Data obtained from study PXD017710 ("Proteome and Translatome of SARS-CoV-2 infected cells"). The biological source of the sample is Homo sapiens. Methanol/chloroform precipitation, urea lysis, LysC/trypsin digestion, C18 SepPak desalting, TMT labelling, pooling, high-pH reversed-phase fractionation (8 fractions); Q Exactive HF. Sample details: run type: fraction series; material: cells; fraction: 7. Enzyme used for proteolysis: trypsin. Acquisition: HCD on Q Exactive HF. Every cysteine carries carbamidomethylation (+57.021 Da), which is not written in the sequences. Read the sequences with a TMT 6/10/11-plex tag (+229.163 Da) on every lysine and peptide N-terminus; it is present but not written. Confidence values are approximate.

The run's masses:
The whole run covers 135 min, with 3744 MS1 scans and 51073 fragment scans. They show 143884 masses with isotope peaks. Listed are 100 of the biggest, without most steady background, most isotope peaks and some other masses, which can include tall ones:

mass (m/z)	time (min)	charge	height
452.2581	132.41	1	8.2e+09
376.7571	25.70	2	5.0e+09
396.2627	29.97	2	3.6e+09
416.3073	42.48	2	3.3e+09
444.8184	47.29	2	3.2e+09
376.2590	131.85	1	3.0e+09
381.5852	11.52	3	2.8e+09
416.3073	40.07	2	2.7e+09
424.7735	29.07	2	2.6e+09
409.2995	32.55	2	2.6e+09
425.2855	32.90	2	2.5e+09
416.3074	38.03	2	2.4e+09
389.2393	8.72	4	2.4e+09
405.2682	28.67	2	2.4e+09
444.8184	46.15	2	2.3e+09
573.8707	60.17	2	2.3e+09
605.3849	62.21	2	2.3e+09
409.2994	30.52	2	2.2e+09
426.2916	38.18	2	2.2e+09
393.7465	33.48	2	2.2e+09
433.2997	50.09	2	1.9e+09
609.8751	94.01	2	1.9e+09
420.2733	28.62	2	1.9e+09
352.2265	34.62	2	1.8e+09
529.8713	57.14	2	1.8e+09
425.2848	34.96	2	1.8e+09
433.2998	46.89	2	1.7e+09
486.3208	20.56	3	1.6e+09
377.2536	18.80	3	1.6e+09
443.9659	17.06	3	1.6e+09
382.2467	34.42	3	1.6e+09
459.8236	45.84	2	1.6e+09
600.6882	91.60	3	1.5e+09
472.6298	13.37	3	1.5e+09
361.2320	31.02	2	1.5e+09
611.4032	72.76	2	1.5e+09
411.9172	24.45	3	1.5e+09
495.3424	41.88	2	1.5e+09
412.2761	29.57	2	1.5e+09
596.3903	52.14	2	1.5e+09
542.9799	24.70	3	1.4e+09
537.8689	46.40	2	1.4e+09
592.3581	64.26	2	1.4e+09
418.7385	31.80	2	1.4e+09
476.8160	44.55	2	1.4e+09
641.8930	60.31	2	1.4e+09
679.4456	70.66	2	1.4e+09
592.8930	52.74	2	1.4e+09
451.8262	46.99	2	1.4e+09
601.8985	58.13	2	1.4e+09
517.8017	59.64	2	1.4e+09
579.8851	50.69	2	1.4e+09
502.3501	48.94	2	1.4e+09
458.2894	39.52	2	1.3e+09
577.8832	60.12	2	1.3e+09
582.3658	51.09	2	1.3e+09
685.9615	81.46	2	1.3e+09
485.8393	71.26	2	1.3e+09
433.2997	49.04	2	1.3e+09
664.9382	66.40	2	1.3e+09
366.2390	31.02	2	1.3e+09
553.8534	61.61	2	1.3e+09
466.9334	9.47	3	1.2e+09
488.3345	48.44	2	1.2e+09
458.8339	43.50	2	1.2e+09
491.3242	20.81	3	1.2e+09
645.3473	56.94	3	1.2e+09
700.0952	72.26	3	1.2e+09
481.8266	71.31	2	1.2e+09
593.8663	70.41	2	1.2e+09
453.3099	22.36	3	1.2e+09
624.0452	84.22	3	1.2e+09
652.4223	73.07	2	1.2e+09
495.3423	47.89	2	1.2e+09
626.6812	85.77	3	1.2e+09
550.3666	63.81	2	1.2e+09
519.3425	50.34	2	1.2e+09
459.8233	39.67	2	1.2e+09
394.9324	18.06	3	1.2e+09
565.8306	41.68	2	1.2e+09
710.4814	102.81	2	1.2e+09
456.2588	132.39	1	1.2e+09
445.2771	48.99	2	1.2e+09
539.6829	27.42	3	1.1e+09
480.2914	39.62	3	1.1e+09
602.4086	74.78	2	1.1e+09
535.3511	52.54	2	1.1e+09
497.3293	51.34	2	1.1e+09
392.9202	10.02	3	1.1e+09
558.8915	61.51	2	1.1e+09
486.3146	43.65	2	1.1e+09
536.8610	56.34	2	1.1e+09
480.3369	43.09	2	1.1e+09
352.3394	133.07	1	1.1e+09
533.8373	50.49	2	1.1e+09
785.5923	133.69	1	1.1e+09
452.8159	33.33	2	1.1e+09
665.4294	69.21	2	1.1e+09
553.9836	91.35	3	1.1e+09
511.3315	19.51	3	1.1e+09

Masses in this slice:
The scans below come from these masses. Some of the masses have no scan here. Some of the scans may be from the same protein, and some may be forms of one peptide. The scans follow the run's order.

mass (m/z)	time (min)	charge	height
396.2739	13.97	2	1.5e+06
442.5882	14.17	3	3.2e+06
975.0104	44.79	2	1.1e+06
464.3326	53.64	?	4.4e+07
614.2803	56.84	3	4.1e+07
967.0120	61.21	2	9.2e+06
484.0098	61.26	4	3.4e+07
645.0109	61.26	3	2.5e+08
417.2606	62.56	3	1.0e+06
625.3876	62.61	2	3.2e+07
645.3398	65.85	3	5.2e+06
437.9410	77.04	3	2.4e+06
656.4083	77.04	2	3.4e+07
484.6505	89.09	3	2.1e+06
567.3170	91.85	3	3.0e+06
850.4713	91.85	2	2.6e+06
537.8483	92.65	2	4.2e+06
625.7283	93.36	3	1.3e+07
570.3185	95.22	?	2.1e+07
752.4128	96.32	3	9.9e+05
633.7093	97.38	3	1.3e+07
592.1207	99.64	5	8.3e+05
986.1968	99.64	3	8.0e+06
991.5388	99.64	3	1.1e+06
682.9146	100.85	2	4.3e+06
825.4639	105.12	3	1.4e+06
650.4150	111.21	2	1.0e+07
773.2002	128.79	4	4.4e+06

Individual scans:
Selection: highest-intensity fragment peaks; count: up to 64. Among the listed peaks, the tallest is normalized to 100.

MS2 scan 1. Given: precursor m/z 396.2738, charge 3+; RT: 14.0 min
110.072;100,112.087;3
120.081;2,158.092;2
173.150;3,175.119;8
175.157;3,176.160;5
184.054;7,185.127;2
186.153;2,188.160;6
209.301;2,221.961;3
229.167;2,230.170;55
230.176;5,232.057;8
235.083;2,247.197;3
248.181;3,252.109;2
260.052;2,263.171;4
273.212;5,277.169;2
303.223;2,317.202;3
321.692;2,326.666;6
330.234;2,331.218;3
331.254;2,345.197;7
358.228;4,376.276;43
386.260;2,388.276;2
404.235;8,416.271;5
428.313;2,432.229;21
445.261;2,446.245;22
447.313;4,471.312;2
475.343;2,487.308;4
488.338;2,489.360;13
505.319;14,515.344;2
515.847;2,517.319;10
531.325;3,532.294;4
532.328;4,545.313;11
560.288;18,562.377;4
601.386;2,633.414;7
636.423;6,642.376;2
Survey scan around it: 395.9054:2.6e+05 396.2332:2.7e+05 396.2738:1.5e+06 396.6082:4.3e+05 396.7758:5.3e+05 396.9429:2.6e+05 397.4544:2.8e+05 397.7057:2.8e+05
What each peak is: none
Best match: unknown

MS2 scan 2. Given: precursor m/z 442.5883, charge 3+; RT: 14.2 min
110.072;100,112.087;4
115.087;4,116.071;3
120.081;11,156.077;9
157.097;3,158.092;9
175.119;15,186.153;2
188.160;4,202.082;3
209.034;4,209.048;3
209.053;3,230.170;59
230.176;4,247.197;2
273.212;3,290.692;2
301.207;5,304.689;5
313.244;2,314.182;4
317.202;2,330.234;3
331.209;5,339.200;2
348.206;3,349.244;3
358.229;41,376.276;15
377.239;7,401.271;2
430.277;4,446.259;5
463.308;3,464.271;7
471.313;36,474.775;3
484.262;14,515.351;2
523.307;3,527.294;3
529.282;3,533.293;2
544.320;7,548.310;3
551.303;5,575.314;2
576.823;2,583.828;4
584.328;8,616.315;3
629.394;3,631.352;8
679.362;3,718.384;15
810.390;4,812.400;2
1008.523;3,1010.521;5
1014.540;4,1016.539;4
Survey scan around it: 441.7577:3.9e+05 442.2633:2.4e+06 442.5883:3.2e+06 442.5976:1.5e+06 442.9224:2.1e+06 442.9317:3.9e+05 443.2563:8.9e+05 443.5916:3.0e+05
What each peak is:
175.119	y1 +R
331.209	y3 +GV
430.277	y4 +V
544.320	y5 +N
631.352	y6 +S
718.384	y7 +S
301.207	b1 +A
358.229	b2 +G
471.313	b3 +I
304.689	b4(2+) +H
348.206	b5(2+) +S
158.092	y1-NH3
314.182	y3-NH3
527.294	y5-NH3
1008.523	y10-NH3
339.200	b5-H2O(2+)
273.212	a1
330.234	a2
157.097	internal-VG
202.082	internal-SN
110.072	H immonium
112.087	R-NH3 immonium
230.170	whole tag
Best match: AGIHSSNVGVR
Confidence in the match: 0.99

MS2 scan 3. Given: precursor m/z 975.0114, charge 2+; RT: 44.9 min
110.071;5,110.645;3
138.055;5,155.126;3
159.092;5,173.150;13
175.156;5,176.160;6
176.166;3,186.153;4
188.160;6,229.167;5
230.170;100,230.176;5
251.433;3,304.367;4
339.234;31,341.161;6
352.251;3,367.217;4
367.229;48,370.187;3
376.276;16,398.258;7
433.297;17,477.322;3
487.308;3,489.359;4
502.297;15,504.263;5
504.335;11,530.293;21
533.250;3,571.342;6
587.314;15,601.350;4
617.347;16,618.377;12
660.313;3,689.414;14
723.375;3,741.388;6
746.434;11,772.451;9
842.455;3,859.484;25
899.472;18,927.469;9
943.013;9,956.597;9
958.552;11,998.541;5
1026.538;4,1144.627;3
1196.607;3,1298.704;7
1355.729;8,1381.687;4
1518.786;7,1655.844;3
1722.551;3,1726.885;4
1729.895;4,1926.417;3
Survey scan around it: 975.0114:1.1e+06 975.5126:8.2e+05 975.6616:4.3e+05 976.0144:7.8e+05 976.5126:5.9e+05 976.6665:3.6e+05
What each peak is:
376.276	y1 +K
433.297	y2 +G
504.335	y3 +A
618.377	y4 +N
689.414	y5 +A
367.229	b1 +H
530.293	b2 +Y
587.314	b3 +G
741.388	b5 +PG
927.469	b6 +W
1026.538	b7 +V
487.308	y3-NH3
601.350	y4-NH3
772.451	y6-CH4SO
859.484	y7-CH4SO
958.552	y8-CH4SO
1144.627	y9-CH4SO
1298.704	y11-CH4SO
1355.729	y12-CH4SO
1518.786	y13-CH4SO
723.375	b5-H2O
1196.607	b9-CH4SO
1381.687	b11-CH4SO
339.234	a1
502.297	a2
899.472	a6
998.541	a7
943.013	p-CH4SO(2+)
341.161	internal-PGW
110.071	H immonium
159.092	W immonium
230.170	whole tag
Best match: HYGPGWVSM(ox)ANAGK
Confidence in the match: 0.99

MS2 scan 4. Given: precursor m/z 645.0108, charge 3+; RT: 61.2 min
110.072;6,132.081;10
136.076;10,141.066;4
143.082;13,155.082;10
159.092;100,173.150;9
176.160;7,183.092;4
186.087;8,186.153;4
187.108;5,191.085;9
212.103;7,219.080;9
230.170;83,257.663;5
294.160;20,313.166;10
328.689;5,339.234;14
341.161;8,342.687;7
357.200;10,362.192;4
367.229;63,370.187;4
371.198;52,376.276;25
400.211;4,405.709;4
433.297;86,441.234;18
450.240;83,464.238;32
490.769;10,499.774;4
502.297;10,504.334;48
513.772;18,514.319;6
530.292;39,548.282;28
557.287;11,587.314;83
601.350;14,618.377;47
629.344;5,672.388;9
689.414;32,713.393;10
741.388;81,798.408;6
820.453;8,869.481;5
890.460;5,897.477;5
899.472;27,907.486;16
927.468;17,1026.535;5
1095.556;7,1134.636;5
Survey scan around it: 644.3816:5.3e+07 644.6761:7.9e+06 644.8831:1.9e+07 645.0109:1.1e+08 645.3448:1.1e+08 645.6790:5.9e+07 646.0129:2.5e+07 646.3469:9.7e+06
Compared with scan 3, the neutral mass is about 16.00 Da lighter. Shared peaks include that scan's b5, b6, b7, y1, y2, y3, y4 and y5.
What each peak is:
376.276	y1 +K
433.297	y2 +G
504.334	y3 +A
618.377	y4 +N
689.414	y5 +A
820.453	y6 +M
907.486	y7 +S
367.229	b1 +H
530.292	b2 +Y
587.314	b3 +G
294.160	b3(2+)
342.687	b4(2+) +P
741.388	b5 +G
371.198	b5(2+)
927.468	b6 +W
464.238	b6(2+)
1026.535	b7 +V
513.772	b7(2+)
557.287	b8(2+) +S
601.350	y4-NH3
672.388	y5-NH3
890.460	y7-NH3
362.192	b5-H2O(2+)
1095.556	b8-H2O
548.282	b8-H2O(2+)
339.234	a1
502.297	a2
713.393	a5
899.472	a6
155.082	internal-GP
186.087	internal-AN
187.108	internal-VS
191.085	internal-SM-CO
212.103	internal-GPG
219.080	internal-SM
341.161	internal-PGW
110.072	H immonium
136.076	Y immonium
159.092	W immonium
230.170	whole tag
Best match: HYGPGWVSMANAGK
Confidence in the match: 0.99

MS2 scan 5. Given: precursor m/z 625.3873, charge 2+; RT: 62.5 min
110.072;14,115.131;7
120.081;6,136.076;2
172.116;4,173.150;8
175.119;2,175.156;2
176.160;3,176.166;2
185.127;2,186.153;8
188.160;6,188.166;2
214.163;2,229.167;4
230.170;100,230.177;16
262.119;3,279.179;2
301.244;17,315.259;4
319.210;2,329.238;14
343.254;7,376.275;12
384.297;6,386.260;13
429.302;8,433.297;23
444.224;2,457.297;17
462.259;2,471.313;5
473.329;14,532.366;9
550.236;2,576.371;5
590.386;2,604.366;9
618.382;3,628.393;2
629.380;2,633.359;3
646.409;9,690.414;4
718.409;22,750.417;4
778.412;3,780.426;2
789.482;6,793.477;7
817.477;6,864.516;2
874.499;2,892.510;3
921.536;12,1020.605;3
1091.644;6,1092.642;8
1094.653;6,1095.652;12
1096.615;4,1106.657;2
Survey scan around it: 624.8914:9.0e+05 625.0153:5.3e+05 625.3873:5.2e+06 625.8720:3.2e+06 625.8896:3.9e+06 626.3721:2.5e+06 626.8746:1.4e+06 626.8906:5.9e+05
What each peak is:
376.275	y1 +K
433.297	y2 +G
532.366	y3 +V
646.409	y4 +N
793.477	y5 +F
864.516	y6 +A
921.536	y7 +G
329.238	b1 +V
386.260	b2 +G
457.297	b3 +A
604.366	b4 +F
718.409	b5 +N
817.477	b6 +V
874.499	b7 +G
629.380	y4-NH3
301.244	a1
429.302	a3
576.371	a4
690.414	a5
789.482	a6
120.081	F immonium
230.170	whole tag
Best match: VGAFNVGK
Confidence in the match: 0.99

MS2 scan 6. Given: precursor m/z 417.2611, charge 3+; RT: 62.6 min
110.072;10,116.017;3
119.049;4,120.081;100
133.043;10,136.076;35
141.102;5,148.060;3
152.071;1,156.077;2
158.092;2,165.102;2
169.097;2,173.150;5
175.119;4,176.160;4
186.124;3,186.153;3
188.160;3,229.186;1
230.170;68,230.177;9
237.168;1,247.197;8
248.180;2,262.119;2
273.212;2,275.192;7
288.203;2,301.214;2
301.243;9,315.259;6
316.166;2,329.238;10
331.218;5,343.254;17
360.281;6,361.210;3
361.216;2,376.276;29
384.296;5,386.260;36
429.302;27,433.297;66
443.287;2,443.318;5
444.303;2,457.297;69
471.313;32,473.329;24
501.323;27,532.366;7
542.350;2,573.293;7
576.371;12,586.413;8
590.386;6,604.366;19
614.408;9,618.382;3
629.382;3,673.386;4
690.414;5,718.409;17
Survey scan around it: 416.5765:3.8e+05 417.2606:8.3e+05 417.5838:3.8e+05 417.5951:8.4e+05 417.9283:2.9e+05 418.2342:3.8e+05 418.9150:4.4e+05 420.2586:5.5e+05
The same neutral mass as scan 5, in a different charge state and at about the same time. The peaks in common include that scan's b1, b2, b3, b4, b5, y1, y2 and y3.
What each peak is:
376.276	y1 +K
433.297	y2 +G
532.366	y3 +V
329.238	b1 +V
386.260	b2 +G
457.297	b3 +A
604.366	b4 +F
718.409	b5 +N
629.382	y4-NH3
301.243	a1
429.302	a3
576.371	a4
690.414	a5
262.119	internal-FN
120.081	F immonium
230.170	whole tag
Best match: VGAFNVGK
Confidence in the match: 0.99

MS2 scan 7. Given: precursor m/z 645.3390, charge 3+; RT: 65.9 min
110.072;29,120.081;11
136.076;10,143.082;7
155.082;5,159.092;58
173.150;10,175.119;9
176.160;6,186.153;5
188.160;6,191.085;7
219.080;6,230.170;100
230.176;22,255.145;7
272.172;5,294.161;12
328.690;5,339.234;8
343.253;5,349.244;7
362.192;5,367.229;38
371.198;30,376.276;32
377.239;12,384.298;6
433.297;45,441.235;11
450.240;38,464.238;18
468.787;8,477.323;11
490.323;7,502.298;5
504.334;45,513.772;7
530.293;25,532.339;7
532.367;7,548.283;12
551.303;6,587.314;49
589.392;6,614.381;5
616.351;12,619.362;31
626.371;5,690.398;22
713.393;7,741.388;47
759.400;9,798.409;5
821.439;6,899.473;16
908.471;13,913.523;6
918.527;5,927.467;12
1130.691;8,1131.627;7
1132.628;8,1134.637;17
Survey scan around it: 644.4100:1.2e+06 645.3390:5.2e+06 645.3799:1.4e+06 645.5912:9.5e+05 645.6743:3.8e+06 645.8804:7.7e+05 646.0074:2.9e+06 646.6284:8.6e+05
Relative to scan 4, this peptide measures about 0.98 Da heavier. The peaks in common include scan 4's b5, b5(2+), b6, b6(2+), b7(2+), y1, y2 and y3. Shifted by that mass: scan 4's y4 to 619.362, y5 to 690.398, y6 to 821.439, y7 to 908.471.
What each peak is:
376.276	y1 +K
433.297	y2 +G
504.334	y3 +A
619.362	y4 +N(deam)
690.398	y5 +A
821.439	y6 +M
908.471	y7 +S
367.229	b1 +H
530.293	b2 +Y
587.314	b3 +G
294.161	b3(2+)
741.388	b5 +PG
371.198	b5(2+)
927.467	b6 +W
464.238	b6(2+)
513.772	b7(2+) +V
362.192	b5-H2O(2+)
548.283	b8-H2O(2+)
339.234	a1
502.298	a2
713.393	a5
899.473	a6
155.082	internal-GP
191.085	internal-SM-CO
219.080	internal-SM
110.072	H immonium
136.076	Y immonium
159.092	W immonium
230.170	whole tag
Best match: HYGPGWVSMAN(deam)AGK
Confidence in the match: 0.99

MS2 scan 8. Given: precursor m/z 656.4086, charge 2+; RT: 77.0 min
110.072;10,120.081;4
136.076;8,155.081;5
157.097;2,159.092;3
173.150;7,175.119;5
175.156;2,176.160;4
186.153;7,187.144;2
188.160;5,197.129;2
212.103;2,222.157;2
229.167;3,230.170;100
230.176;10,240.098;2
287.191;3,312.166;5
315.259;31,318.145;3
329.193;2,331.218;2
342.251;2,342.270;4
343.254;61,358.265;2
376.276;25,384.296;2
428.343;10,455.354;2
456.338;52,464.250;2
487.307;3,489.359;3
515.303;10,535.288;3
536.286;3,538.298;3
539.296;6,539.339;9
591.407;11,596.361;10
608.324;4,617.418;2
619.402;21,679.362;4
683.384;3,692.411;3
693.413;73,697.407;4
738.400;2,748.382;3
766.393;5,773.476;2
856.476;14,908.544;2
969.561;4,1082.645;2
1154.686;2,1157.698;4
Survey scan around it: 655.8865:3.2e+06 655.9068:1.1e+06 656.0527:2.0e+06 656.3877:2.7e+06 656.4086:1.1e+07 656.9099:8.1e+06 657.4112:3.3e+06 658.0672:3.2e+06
What each peak is:
376.276	y1 +K
539.339	y2 +Y
596.361	y3 +G
693.413	y4 +P
856.476	y5 +Y
969.561	y6 +L
343.254	b1 +L
456.338	b2 +L
619.402	b3 +Y
773.476	b5 +PG
358.265	y1-H2O
315.259	a1
428.343	a2
591.407	a3
155.081	internal-PG
318.145	internal-YPG
136.076	Y immonium
230.170	whole tag
Best match: LLYPGYK
Confidence in the match: 0.99

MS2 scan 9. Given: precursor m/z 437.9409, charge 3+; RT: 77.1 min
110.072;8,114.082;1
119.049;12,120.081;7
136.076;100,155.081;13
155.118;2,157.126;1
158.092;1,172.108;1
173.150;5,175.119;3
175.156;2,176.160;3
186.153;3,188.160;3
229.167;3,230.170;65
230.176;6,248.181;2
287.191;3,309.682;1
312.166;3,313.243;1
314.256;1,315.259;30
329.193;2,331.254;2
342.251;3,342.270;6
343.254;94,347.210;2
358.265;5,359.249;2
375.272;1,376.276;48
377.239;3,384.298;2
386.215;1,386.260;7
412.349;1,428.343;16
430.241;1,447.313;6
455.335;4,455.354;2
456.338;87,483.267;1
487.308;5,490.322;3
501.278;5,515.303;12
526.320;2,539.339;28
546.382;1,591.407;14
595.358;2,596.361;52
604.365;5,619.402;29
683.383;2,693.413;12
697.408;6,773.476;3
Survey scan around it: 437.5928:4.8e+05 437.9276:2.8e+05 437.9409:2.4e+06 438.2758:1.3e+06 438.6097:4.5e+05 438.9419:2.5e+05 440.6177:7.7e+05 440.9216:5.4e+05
Same neutral mass as scan 8, at another charge and at about the same time. Shared peaks include that scan's b1, b2, b3, b5, y1, y2, y3 and y4.
What each peak is:
376.276	y1 +K
539.339	y2 +Y
596.361	y3 +G
693.413	y4 +P
347.210	y4(2+)
343.254	b1 +L
456.338	b2 +L
619.402	b3 +Y
773.476	b5 +PG
358.265	y1-H2O
359.249	y1-NH3
315.259	a1
428.343	a2
591.407	a3
155.081	internal-PG
136.076	Y immonium
230.170	whole tag
Best match: LLYPGYK
Confidence in the match: 0.99

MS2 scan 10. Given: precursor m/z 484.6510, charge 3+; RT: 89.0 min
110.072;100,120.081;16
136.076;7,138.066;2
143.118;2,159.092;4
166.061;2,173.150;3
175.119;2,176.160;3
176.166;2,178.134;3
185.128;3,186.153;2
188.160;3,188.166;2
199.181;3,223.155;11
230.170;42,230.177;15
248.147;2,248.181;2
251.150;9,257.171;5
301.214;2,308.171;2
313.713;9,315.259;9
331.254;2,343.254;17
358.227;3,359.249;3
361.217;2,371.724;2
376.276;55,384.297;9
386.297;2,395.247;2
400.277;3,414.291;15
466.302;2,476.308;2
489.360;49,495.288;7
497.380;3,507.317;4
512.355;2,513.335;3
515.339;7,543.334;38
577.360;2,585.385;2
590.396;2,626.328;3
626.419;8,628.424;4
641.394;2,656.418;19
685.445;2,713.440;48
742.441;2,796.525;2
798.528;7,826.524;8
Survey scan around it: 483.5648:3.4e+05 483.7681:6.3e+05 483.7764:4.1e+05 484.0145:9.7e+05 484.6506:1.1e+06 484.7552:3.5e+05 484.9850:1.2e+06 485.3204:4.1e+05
What each peak is:
376.276	y1 +K
489.360	y2 +L
626.419	y3 +H
313.713	y3(2+)
796.525	y5 +GL
343.254	b1 +L
414.291	b2 +A
543.334	b3 +E
656.418	b4 +L
713.440	b5 +G
826.524	b6 +L
359.249	y1-NH3
315.259	a1
386.297	a2
515.339	a3
628.424	a4
685.445	a5
798.528	a6
223.155	internal-LH-CO
251.150	internal-LH
308.171	internal-GLH
110.072	H immonium
230.170	whole tag
Best match: LAELGLHLK
Confidence in the match: 0.99

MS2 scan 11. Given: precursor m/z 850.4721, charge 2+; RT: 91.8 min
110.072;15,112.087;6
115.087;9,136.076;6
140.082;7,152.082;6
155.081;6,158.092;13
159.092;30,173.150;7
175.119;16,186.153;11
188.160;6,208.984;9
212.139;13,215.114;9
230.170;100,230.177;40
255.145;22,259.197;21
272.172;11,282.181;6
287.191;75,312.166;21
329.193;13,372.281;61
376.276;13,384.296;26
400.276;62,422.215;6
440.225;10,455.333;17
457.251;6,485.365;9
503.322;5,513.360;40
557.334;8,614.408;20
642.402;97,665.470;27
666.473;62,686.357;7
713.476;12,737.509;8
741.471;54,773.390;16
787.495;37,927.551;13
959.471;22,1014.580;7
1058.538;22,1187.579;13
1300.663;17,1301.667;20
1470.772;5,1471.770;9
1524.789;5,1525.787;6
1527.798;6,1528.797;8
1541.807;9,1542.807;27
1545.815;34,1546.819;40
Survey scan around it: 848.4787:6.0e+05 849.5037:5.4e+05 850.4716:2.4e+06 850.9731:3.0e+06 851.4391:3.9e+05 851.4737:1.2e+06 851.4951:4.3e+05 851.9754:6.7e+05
What each peak is:
175.119	y1 +R
272.172	y2 +P
329.193	y3 +G
457.251	y4 +Q
686.357	y6 +TQ
773.390	y7 +S
959.471	y8 +W
1058.538	y9 +V
1187.579	y10 +E
1300.663	y11 +L
287.191	b1 +G
400.276	b2 +I
513.360	b3 +L
642.402	b4 +E
741.471	b5 +V
927.551	b6 +W
1014.580	b7 +S
158.092	y1-NH3
255.145	y2-NH3
312.166	y3-NH3
440.225	y4-NH3
259.197	a1
372.281	a2
485.365	a3
614.408	a4
713.476	a5
155.081	internal-GP
112.087	R-NH3 immonium
159.092	W immonium
230.170	whole tag
1301.667	y11 M+1
Best match: GILEVWSTQQGPR
Confidence in the match: 0.99

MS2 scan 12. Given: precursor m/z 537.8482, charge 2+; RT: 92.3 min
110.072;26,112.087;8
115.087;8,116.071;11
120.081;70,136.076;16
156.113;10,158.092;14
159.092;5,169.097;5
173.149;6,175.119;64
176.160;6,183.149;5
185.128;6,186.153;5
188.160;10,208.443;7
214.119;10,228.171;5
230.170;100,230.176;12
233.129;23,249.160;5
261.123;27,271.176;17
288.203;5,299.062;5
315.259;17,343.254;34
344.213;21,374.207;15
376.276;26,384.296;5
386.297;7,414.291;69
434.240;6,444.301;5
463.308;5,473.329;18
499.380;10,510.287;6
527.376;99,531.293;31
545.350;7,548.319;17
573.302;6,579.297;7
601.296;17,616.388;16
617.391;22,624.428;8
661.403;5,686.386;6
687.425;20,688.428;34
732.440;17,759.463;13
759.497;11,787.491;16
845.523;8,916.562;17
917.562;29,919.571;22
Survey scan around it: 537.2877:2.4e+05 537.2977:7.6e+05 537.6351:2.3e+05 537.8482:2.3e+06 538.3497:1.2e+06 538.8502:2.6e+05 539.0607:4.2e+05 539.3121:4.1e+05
What each peak is:
175.119	y1 +R
288.203	y2 +L
548.319	y4 +PY
661.403	y5 +L
732.440	y6 +A
343.254	b1 +L
414.291	b2 +A
527.376	b3 +L
624.428	b4 +P
787.491	b5 +Y
158.092	y1-NH3
271.176	y2-NH3
434.240	y3-NH3
531.293	y4-NH3
315.259	a1
386.297	a2
499.380	a3
759.497	a5
374.207	internal-LPY
112.087	R-NH3 immonium
136.076	Y immonium
230.170	whole tag
Best match: LALPYLR
Confidence in the match: 0.99

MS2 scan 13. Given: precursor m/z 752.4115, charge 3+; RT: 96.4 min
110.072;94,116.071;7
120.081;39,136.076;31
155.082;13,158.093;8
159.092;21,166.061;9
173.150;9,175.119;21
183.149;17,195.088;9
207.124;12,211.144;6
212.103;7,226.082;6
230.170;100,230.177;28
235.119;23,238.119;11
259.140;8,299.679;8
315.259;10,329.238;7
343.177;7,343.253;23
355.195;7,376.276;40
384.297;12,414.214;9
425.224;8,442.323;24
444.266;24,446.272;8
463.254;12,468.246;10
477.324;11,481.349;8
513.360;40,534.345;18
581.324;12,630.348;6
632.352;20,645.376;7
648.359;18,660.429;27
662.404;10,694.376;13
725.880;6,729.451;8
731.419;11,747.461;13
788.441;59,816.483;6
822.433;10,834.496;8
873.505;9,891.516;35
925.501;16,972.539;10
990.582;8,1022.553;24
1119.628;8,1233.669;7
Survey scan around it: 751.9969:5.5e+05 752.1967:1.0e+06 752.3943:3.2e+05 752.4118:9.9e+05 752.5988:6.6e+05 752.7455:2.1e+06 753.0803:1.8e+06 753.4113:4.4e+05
What each peak is:
175.119	y1 +R
446.272	y4 +AVT
632.352	y5 +W
731.419	y6 +V
788.441	y7 +G
925.501	y8 +H
463.254	y8(2+)
1022.553	y9 +P
343.253	b1 +L
442.323	b2 +V
513.360	b3 +A
660.429	b4 +F
747.461	b5 +S
834.496	b6 +S
891.516	b7 +G
990.582	b8 +V
1119.628	b9 +E
1233.669	b10 +N
158.093	y1-NH3
259.140	y2-NH3
729.451	b5-H2O
816.483	b6-H2O
873.505	b7-H2O
725.880	b12-NH3(2+)
315.259	a1
195.088	internal-HG
207.124	internal-PH-CO
212.103	internal-NP
235.119	internal-PH
343.177	internal-GVW
414.214	internal-GVWA
110.072	H immonium
120.081	F immonium
159.092	W immonium
230.170	whole tag
Best match: LVAFSSGVENPHGVWAVTR
Confidence in the match: 0.99

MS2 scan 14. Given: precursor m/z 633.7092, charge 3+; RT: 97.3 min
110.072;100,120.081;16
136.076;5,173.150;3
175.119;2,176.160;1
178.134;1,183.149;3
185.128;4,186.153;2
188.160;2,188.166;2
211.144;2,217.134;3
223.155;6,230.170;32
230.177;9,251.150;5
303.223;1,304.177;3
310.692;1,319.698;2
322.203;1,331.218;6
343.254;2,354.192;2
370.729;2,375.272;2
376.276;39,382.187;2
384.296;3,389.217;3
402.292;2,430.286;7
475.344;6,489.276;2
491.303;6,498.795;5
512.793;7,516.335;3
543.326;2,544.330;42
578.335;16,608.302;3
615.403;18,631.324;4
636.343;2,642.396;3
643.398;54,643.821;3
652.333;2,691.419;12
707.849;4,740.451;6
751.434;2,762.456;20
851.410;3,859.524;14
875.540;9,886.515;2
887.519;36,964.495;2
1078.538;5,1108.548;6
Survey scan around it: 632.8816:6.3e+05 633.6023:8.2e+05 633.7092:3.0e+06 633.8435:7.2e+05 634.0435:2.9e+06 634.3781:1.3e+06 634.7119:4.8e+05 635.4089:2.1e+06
What each peak is:
376.276	y1 +K
491.303	y2 +D
578.335	y3 +S
691.419	y4 +L
762.456	y5 +A
875.540	y6 +L
331.218	b1 +T
430.286	b2 +V
544.330	b3 +N
643.398	b4 +V
740.451	b5 +P
887.519	b6 +F
512.793	b7(2+) +H
303.223	a1
402.292	a2
516.335	a3
615.403	a4
859.524	a6
185.128	internal-LA
223.155	internal-HL-CO
251.150	internal-HL
382.187	internal-PFH
110.072	H immonium
120.081	F immonium
230.170	whole tag
Best match: TVNVPFHLALSDK
Confidence in the match: 0.99

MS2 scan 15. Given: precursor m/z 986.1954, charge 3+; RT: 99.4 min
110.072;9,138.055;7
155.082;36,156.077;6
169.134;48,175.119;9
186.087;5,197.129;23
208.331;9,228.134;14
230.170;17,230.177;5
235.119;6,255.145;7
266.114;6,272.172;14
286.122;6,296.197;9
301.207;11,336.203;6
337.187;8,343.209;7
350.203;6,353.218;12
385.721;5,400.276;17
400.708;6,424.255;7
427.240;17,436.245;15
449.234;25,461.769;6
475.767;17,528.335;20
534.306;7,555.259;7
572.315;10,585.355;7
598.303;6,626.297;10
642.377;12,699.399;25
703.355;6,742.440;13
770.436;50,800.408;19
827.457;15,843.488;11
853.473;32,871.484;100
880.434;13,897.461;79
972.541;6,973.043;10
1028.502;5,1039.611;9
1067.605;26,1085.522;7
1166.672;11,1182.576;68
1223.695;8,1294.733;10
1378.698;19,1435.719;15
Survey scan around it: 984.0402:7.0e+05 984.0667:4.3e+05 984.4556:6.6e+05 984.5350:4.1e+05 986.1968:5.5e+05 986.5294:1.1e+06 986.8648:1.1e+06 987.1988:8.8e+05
What each peak is:
175.119	y1 +R
272.172	y2 +P
343.209	y3 +A
572.315	y5 +TQ
703.355	y6 +M
800.408	y7 +P
400.708	y7(2+)
897.461	y8 +P
449.234	y8(2+)
1028.502	y9 +M
1085.522	y10 +G
1182.576	y11 +P
1378.698	y13 +PV
1435.719	y14 +G
301.207	b1 +A
400.276	b2 +V
528.335	b3 +Q
585.355	b4 +G
642.377	b5 +G
699.399	b6 +G
770.436	b7 +A
871.484	b8 +T
1067.605	b10 +PV
1166.672	b11 +V
1223.695	b12 +G
1294.733	b13 +A
255.145	y2-NH3
880.434	y8-NH3
853.473	b8-H2O
742.440	a7
843.488	a8
1039.611	a10
155.082	internal-GP
169.134	internal-PV-CO
186.087	internal-QG
197.129	internal-PV
228.134	internal-VQ
286.122	internal-PGM
296.197	internal-PVV
353.218	internal-PVVG
424.255	internal-PVVGA
555.259	internal-PPMTQ
626.297	internal-PPMTQA
230.170	whole tag
Best match: AVQGGGATPVVGAVQGPVPGMPPMTQAPR
Confidence in the match: 0.99

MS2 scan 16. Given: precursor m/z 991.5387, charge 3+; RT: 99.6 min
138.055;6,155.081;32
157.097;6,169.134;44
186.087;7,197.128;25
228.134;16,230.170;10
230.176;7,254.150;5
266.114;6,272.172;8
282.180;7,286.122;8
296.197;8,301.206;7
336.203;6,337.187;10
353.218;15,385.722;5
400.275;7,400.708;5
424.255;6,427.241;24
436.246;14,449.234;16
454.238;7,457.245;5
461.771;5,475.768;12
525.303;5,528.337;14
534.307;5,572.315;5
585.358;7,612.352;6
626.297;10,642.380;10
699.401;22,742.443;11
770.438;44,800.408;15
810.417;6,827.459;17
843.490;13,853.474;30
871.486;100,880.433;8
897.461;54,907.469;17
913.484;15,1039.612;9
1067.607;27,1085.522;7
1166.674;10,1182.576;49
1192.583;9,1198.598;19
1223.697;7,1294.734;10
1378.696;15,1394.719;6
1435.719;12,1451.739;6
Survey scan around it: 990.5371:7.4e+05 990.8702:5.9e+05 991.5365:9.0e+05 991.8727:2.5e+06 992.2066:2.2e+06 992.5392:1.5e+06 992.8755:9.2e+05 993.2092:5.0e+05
Against scan 15, this peptide measures about 16.03 Da heavier. The peaks in common include scan 15's y2, y5, y7, y7(2+), y8, y8(2+), y10 and y11.
What each peak is:
272.172	y2 +PR
572.315	y5 +TQA
800.408	y7 +PM
400.708	y7(2+)
897.461	y8 +P
449.234	y8(2+)
1085.522	y10 +GM
1182.576	y11 +P
301.206	b1 +A
400.275	b2 +V
528.337	b3 +Q
585.358	b4 +G
642.380	b5 +G
699.401	b6 +G
770.438	b7 +A
871.486	b8 +T
1067.607	b10 +PV
1166.674	b11 +V
1223.697	b12 +G
1294.734	b13 +A
454.238	y4-NH3
880.433	y8-NH3
853.474	b8-H2O
742.443	a7
843.490	a8
1039.612	a10
155.081	internal-PG
157.097	internal-VG
169.134	internal-PV-CO
186.087	internal-QG
197.128	internal-PV
228.134	internal-VQ
254.150	internal-VPG
286.122	internal-PGM
296.197	internal-PVV
353.218	internal-PVVG
424.255	internal-PVVGA
626.297	internal-PPMTQA
230.170	whole tag
Best match: AVQGGGATPVVGAVQGP(ox)VPGMPPMTQAPR
Confidence in the match: 0.80
Competing matches: AVQGGGATPVVGAVQGPVP(ox)GMPPMTQAPR - 0.05

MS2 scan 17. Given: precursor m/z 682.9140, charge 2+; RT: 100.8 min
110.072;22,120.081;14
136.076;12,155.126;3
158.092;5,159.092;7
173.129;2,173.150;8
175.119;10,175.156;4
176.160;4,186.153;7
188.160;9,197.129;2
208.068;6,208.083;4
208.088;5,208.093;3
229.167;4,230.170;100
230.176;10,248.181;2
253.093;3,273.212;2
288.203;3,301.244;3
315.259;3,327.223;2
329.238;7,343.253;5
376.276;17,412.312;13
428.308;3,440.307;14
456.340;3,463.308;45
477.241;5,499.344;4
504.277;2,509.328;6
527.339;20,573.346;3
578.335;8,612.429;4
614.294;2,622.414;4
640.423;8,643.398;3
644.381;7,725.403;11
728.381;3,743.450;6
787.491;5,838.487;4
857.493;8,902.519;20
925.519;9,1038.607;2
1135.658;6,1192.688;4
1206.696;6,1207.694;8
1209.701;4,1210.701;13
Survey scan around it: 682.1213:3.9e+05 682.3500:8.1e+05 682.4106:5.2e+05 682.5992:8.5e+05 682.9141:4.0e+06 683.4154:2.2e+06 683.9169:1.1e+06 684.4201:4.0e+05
What each peak is:
376.276	y1 +K
463.308	y2 +S
578.335	y3 +D
725.403	y4 +F
838.487	y5 +L
925.519	y6 +S
1038.607	y7 +L
327.223	b1 +P
440.307	b2 +L
527.339	b3 +S
640.423	b4 +L
787.491	b5 +F
902.519	b6 +D
509.328	b3-H2O
622.414	b4-H2O
412.312	a2
499.344	a3
612.429	a4
120.081	F immonium
230.170	whole tag
Best match: PLSLFDSK
Confidence in the match: 0.99

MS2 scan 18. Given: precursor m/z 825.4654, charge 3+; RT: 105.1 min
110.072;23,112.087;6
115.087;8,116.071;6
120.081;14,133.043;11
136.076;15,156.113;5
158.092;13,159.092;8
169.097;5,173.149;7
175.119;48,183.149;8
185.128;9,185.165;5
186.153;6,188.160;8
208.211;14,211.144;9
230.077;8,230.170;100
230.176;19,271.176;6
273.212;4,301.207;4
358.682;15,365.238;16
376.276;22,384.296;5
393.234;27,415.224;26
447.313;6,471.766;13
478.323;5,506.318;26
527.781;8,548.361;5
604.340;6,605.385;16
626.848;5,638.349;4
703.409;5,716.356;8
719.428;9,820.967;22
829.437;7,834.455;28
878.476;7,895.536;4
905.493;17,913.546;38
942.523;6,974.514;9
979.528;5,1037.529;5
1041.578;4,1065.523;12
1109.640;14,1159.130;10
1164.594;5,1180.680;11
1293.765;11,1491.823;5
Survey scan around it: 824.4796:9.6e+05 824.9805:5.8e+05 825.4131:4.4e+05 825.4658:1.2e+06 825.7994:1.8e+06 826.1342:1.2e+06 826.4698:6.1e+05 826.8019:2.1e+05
What each peak is:
175.119	y1 +R
604.340	y6
703.409	y7 +V
913.546	y9 +PL
820.967	y16(2+)
878.476	y17(2+) +D
1041.578	y20(2+) +LVN
393.234	b1 +Y
506.318	b2 +L
605.385	b3 +V
719.428	b4 +N
834.455	b5 +D
905.493	b6 +A
1065.523	b7 +C
1164.594	b8 +V
158.092	y1-NH3
271.176	y2-NH3
895.536	y9-H2O
1109.640	y11-NH3
1180.680	y12-NH3
1293.765	y13-NH3
365.238	a1
478.323	a2
1037.529	a7
183.149	internal-PL-CO
185.128	internal-LA
211.144	internal-PL
230.077	internal-ND
112.087	R-NH3 immonium
133.043	C(cam) immonium
136.076	Y immonium
230.170	whole tag
Best match: YLVNDACVLAGRPLVSASALR
Confidence in the match: 0.99

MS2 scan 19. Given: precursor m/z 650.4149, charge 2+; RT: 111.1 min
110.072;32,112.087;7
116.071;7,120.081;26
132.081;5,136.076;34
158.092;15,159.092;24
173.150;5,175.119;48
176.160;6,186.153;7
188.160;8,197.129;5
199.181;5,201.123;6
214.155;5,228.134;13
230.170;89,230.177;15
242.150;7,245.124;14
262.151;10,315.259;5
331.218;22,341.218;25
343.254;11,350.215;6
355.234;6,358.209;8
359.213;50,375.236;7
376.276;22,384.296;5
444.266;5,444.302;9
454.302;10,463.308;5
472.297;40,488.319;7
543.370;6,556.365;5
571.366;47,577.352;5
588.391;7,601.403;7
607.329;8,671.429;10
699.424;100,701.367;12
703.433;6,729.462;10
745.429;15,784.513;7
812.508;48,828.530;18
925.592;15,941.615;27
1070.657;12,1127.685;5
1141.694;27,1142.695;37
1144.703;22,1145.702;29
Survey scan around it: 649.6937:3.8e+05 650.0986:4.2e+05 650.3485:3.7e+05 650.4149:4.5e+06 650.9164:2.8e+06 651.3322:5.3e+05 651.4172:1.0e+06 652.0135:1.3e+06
What each peak is:
175.119	y1 +R
262.151	y2 +S
375.236	y3 +L
488.319	y4 +I
601.403	y5 +I
729.462	y6 +Q
828.530	y7 +V
941.615	y8 +I
359.213	b1 +E
472.297	b2 +I
571.366	b3 +V
699.424	b4 +Q
812.508	b5 +I
925.592	b6 +I
158.092	y1-NH3
245.124	y2-NH3
358.209	y3-NH3
331.218	a1
444.302	a2
543.370	a3
671.429	a4
784.513	a5
201.123	internal-LS
214.155	internal-QI-CO
228.134	internal-VQ
242.150	internal-QI
341.218	internal-IVQ
355.234	internal-QII
454.302	internal-IVQI
112.087	R-NH3 immonium
230.170	whole tag
Best match: EIVQIILSR
Confidence in the match: 0.99

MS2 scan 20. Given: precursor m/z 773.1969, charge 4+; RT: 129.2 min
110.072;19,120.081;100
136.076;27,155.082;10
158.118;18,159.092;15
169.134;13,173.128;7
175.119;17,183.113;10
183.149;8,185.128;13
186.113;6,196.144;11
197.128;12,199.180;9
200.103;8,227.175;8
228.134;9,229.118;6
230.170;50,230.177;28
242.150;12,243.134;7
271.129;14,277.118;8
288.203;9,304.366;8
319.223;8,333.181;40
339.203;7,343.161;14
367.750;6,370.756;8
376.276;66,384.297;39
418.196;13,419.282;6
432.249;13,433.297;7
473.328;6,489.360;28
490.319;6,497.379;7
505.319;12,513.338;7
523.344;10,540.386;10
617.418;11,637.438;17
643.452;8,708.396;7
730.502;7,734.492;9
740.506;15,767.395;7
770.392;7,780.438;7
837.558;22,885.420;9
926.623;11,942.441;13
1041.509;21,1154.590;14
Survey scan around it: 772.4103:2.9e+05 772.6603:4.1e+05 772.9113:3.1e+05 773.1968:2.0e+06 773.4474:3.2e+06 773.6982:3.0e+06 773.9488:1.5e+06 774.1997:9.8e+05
What each peak is:
376.276	y1 +K
489.360	y2 +L
617.418	y3 +Q
730.502	y4 +L
926.623	y6 +PV
770.392	b4
885.420	b5 +N(deam)
942.441	b6 +G
1041.509	b7 +V
1154.590	b8 +L
120.081	F immonium
136.076	Y immonium
230.170	whole tag
Best match: FYTEN(deam)GVLLLAQLLNEDPVLQLK
Confidence in the match: 0.90

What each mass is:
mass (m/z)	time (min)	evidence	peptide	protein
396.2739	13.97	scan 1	unassigned	-
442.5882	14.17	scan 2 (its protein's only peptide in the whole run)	AGIHSSNVGVR	HEATR3 (rests on one peptide)
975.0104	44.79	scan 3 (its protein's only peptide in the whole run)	HYGPGWVSM(ox)ANAGK	PPIB (rests on one peptide)
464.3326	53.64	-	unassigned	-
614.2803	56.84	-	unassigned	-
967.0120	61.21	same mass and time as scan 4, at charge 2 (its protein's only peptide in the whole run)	HYGPGWVSMANAGK	PPIB (rests on one peptide)
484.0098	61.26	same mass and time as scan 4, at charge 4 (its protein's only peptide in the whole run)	HYGPGWVSMANAGK	PPIB (rests on one peptide)
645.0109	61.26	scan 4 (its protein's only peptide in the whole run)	HYGPGWVSMANAGK	PPIB (rests on one peptide)
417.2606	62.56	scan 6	VGAFNVGK	RAB3GAP2
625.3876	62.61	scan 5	VGAFNVGK	RAB3GAP2
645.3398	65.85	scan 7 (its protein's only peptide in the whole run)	HYGPGWVSMAN(deam)AGK	PPIB (rests on one peptide)
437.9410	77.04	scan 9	LLYPGYK	RAB3GAP2
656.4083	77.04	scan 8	LLYPGYK	RAB3GAP2
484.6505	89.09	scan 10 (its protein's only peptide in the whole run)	LAELGLHLK	CALCOCO1 (rests on one peptide)
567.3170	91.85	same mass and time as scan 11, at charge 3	GILEVWSTQQGPR	RAB3GAP2
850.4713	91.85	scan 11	GILEVWSTQQGPR	RAB3GAP2
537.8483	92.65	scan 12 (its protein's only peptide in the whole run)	LALPYLR	HSD17B14 (rests on one peptide)
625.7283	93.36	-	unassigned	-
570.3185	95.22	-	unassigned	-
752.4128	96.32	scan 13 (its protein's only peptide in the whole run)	LVAFSSGVENPHGVWAVTR	P3H3 (rests on one peptide)
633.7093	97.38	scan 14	TVNVPFHLALSDK	RAB3GAP2
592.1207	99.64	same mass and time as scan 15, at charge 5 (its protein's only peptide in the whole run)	AVQGGGATPVVGAVQGPVPGMPPMTQAPR	SNRPA (rests on one peptide)
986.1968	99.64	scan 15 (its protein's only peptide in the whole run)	AVQGGGATPVVGAVQGPVPGMPPMTQAPR	SNRPA (rests on one peptide)
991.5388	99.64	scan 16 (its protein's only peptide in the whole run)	AVQGGGATPVVGAVQGP(ox)VPGMPPMTQAPR (site uncertain)	SNRPA (rests on one peptide)
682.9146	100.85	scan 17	PLSLFDSK	RAB3GAP2
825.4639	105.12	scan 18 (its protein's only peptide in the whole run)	YLVNDACVLAGRPLVSASALR	MOCS3 (rests on one peptide)
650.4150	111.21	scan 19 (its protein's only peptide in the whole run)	EIVQIILSR	AP1S3 (rests on one peptide)
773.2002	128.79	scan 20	FYTEN(deam)GVLLLAQLLNEDPVLQLK	RAB3GAP2

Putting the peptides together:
- Scans 5, 6, 8, 9, 11, 14, 17 and 20: 6 peptides of Rab3 GTPase-activating protein non-catalytic subunit (RAB3GAP2, Q9H2M9). These scans cover residues 167-189, 473-493, 497-503, 534-546 and 1178-1185 of its 1393 residues.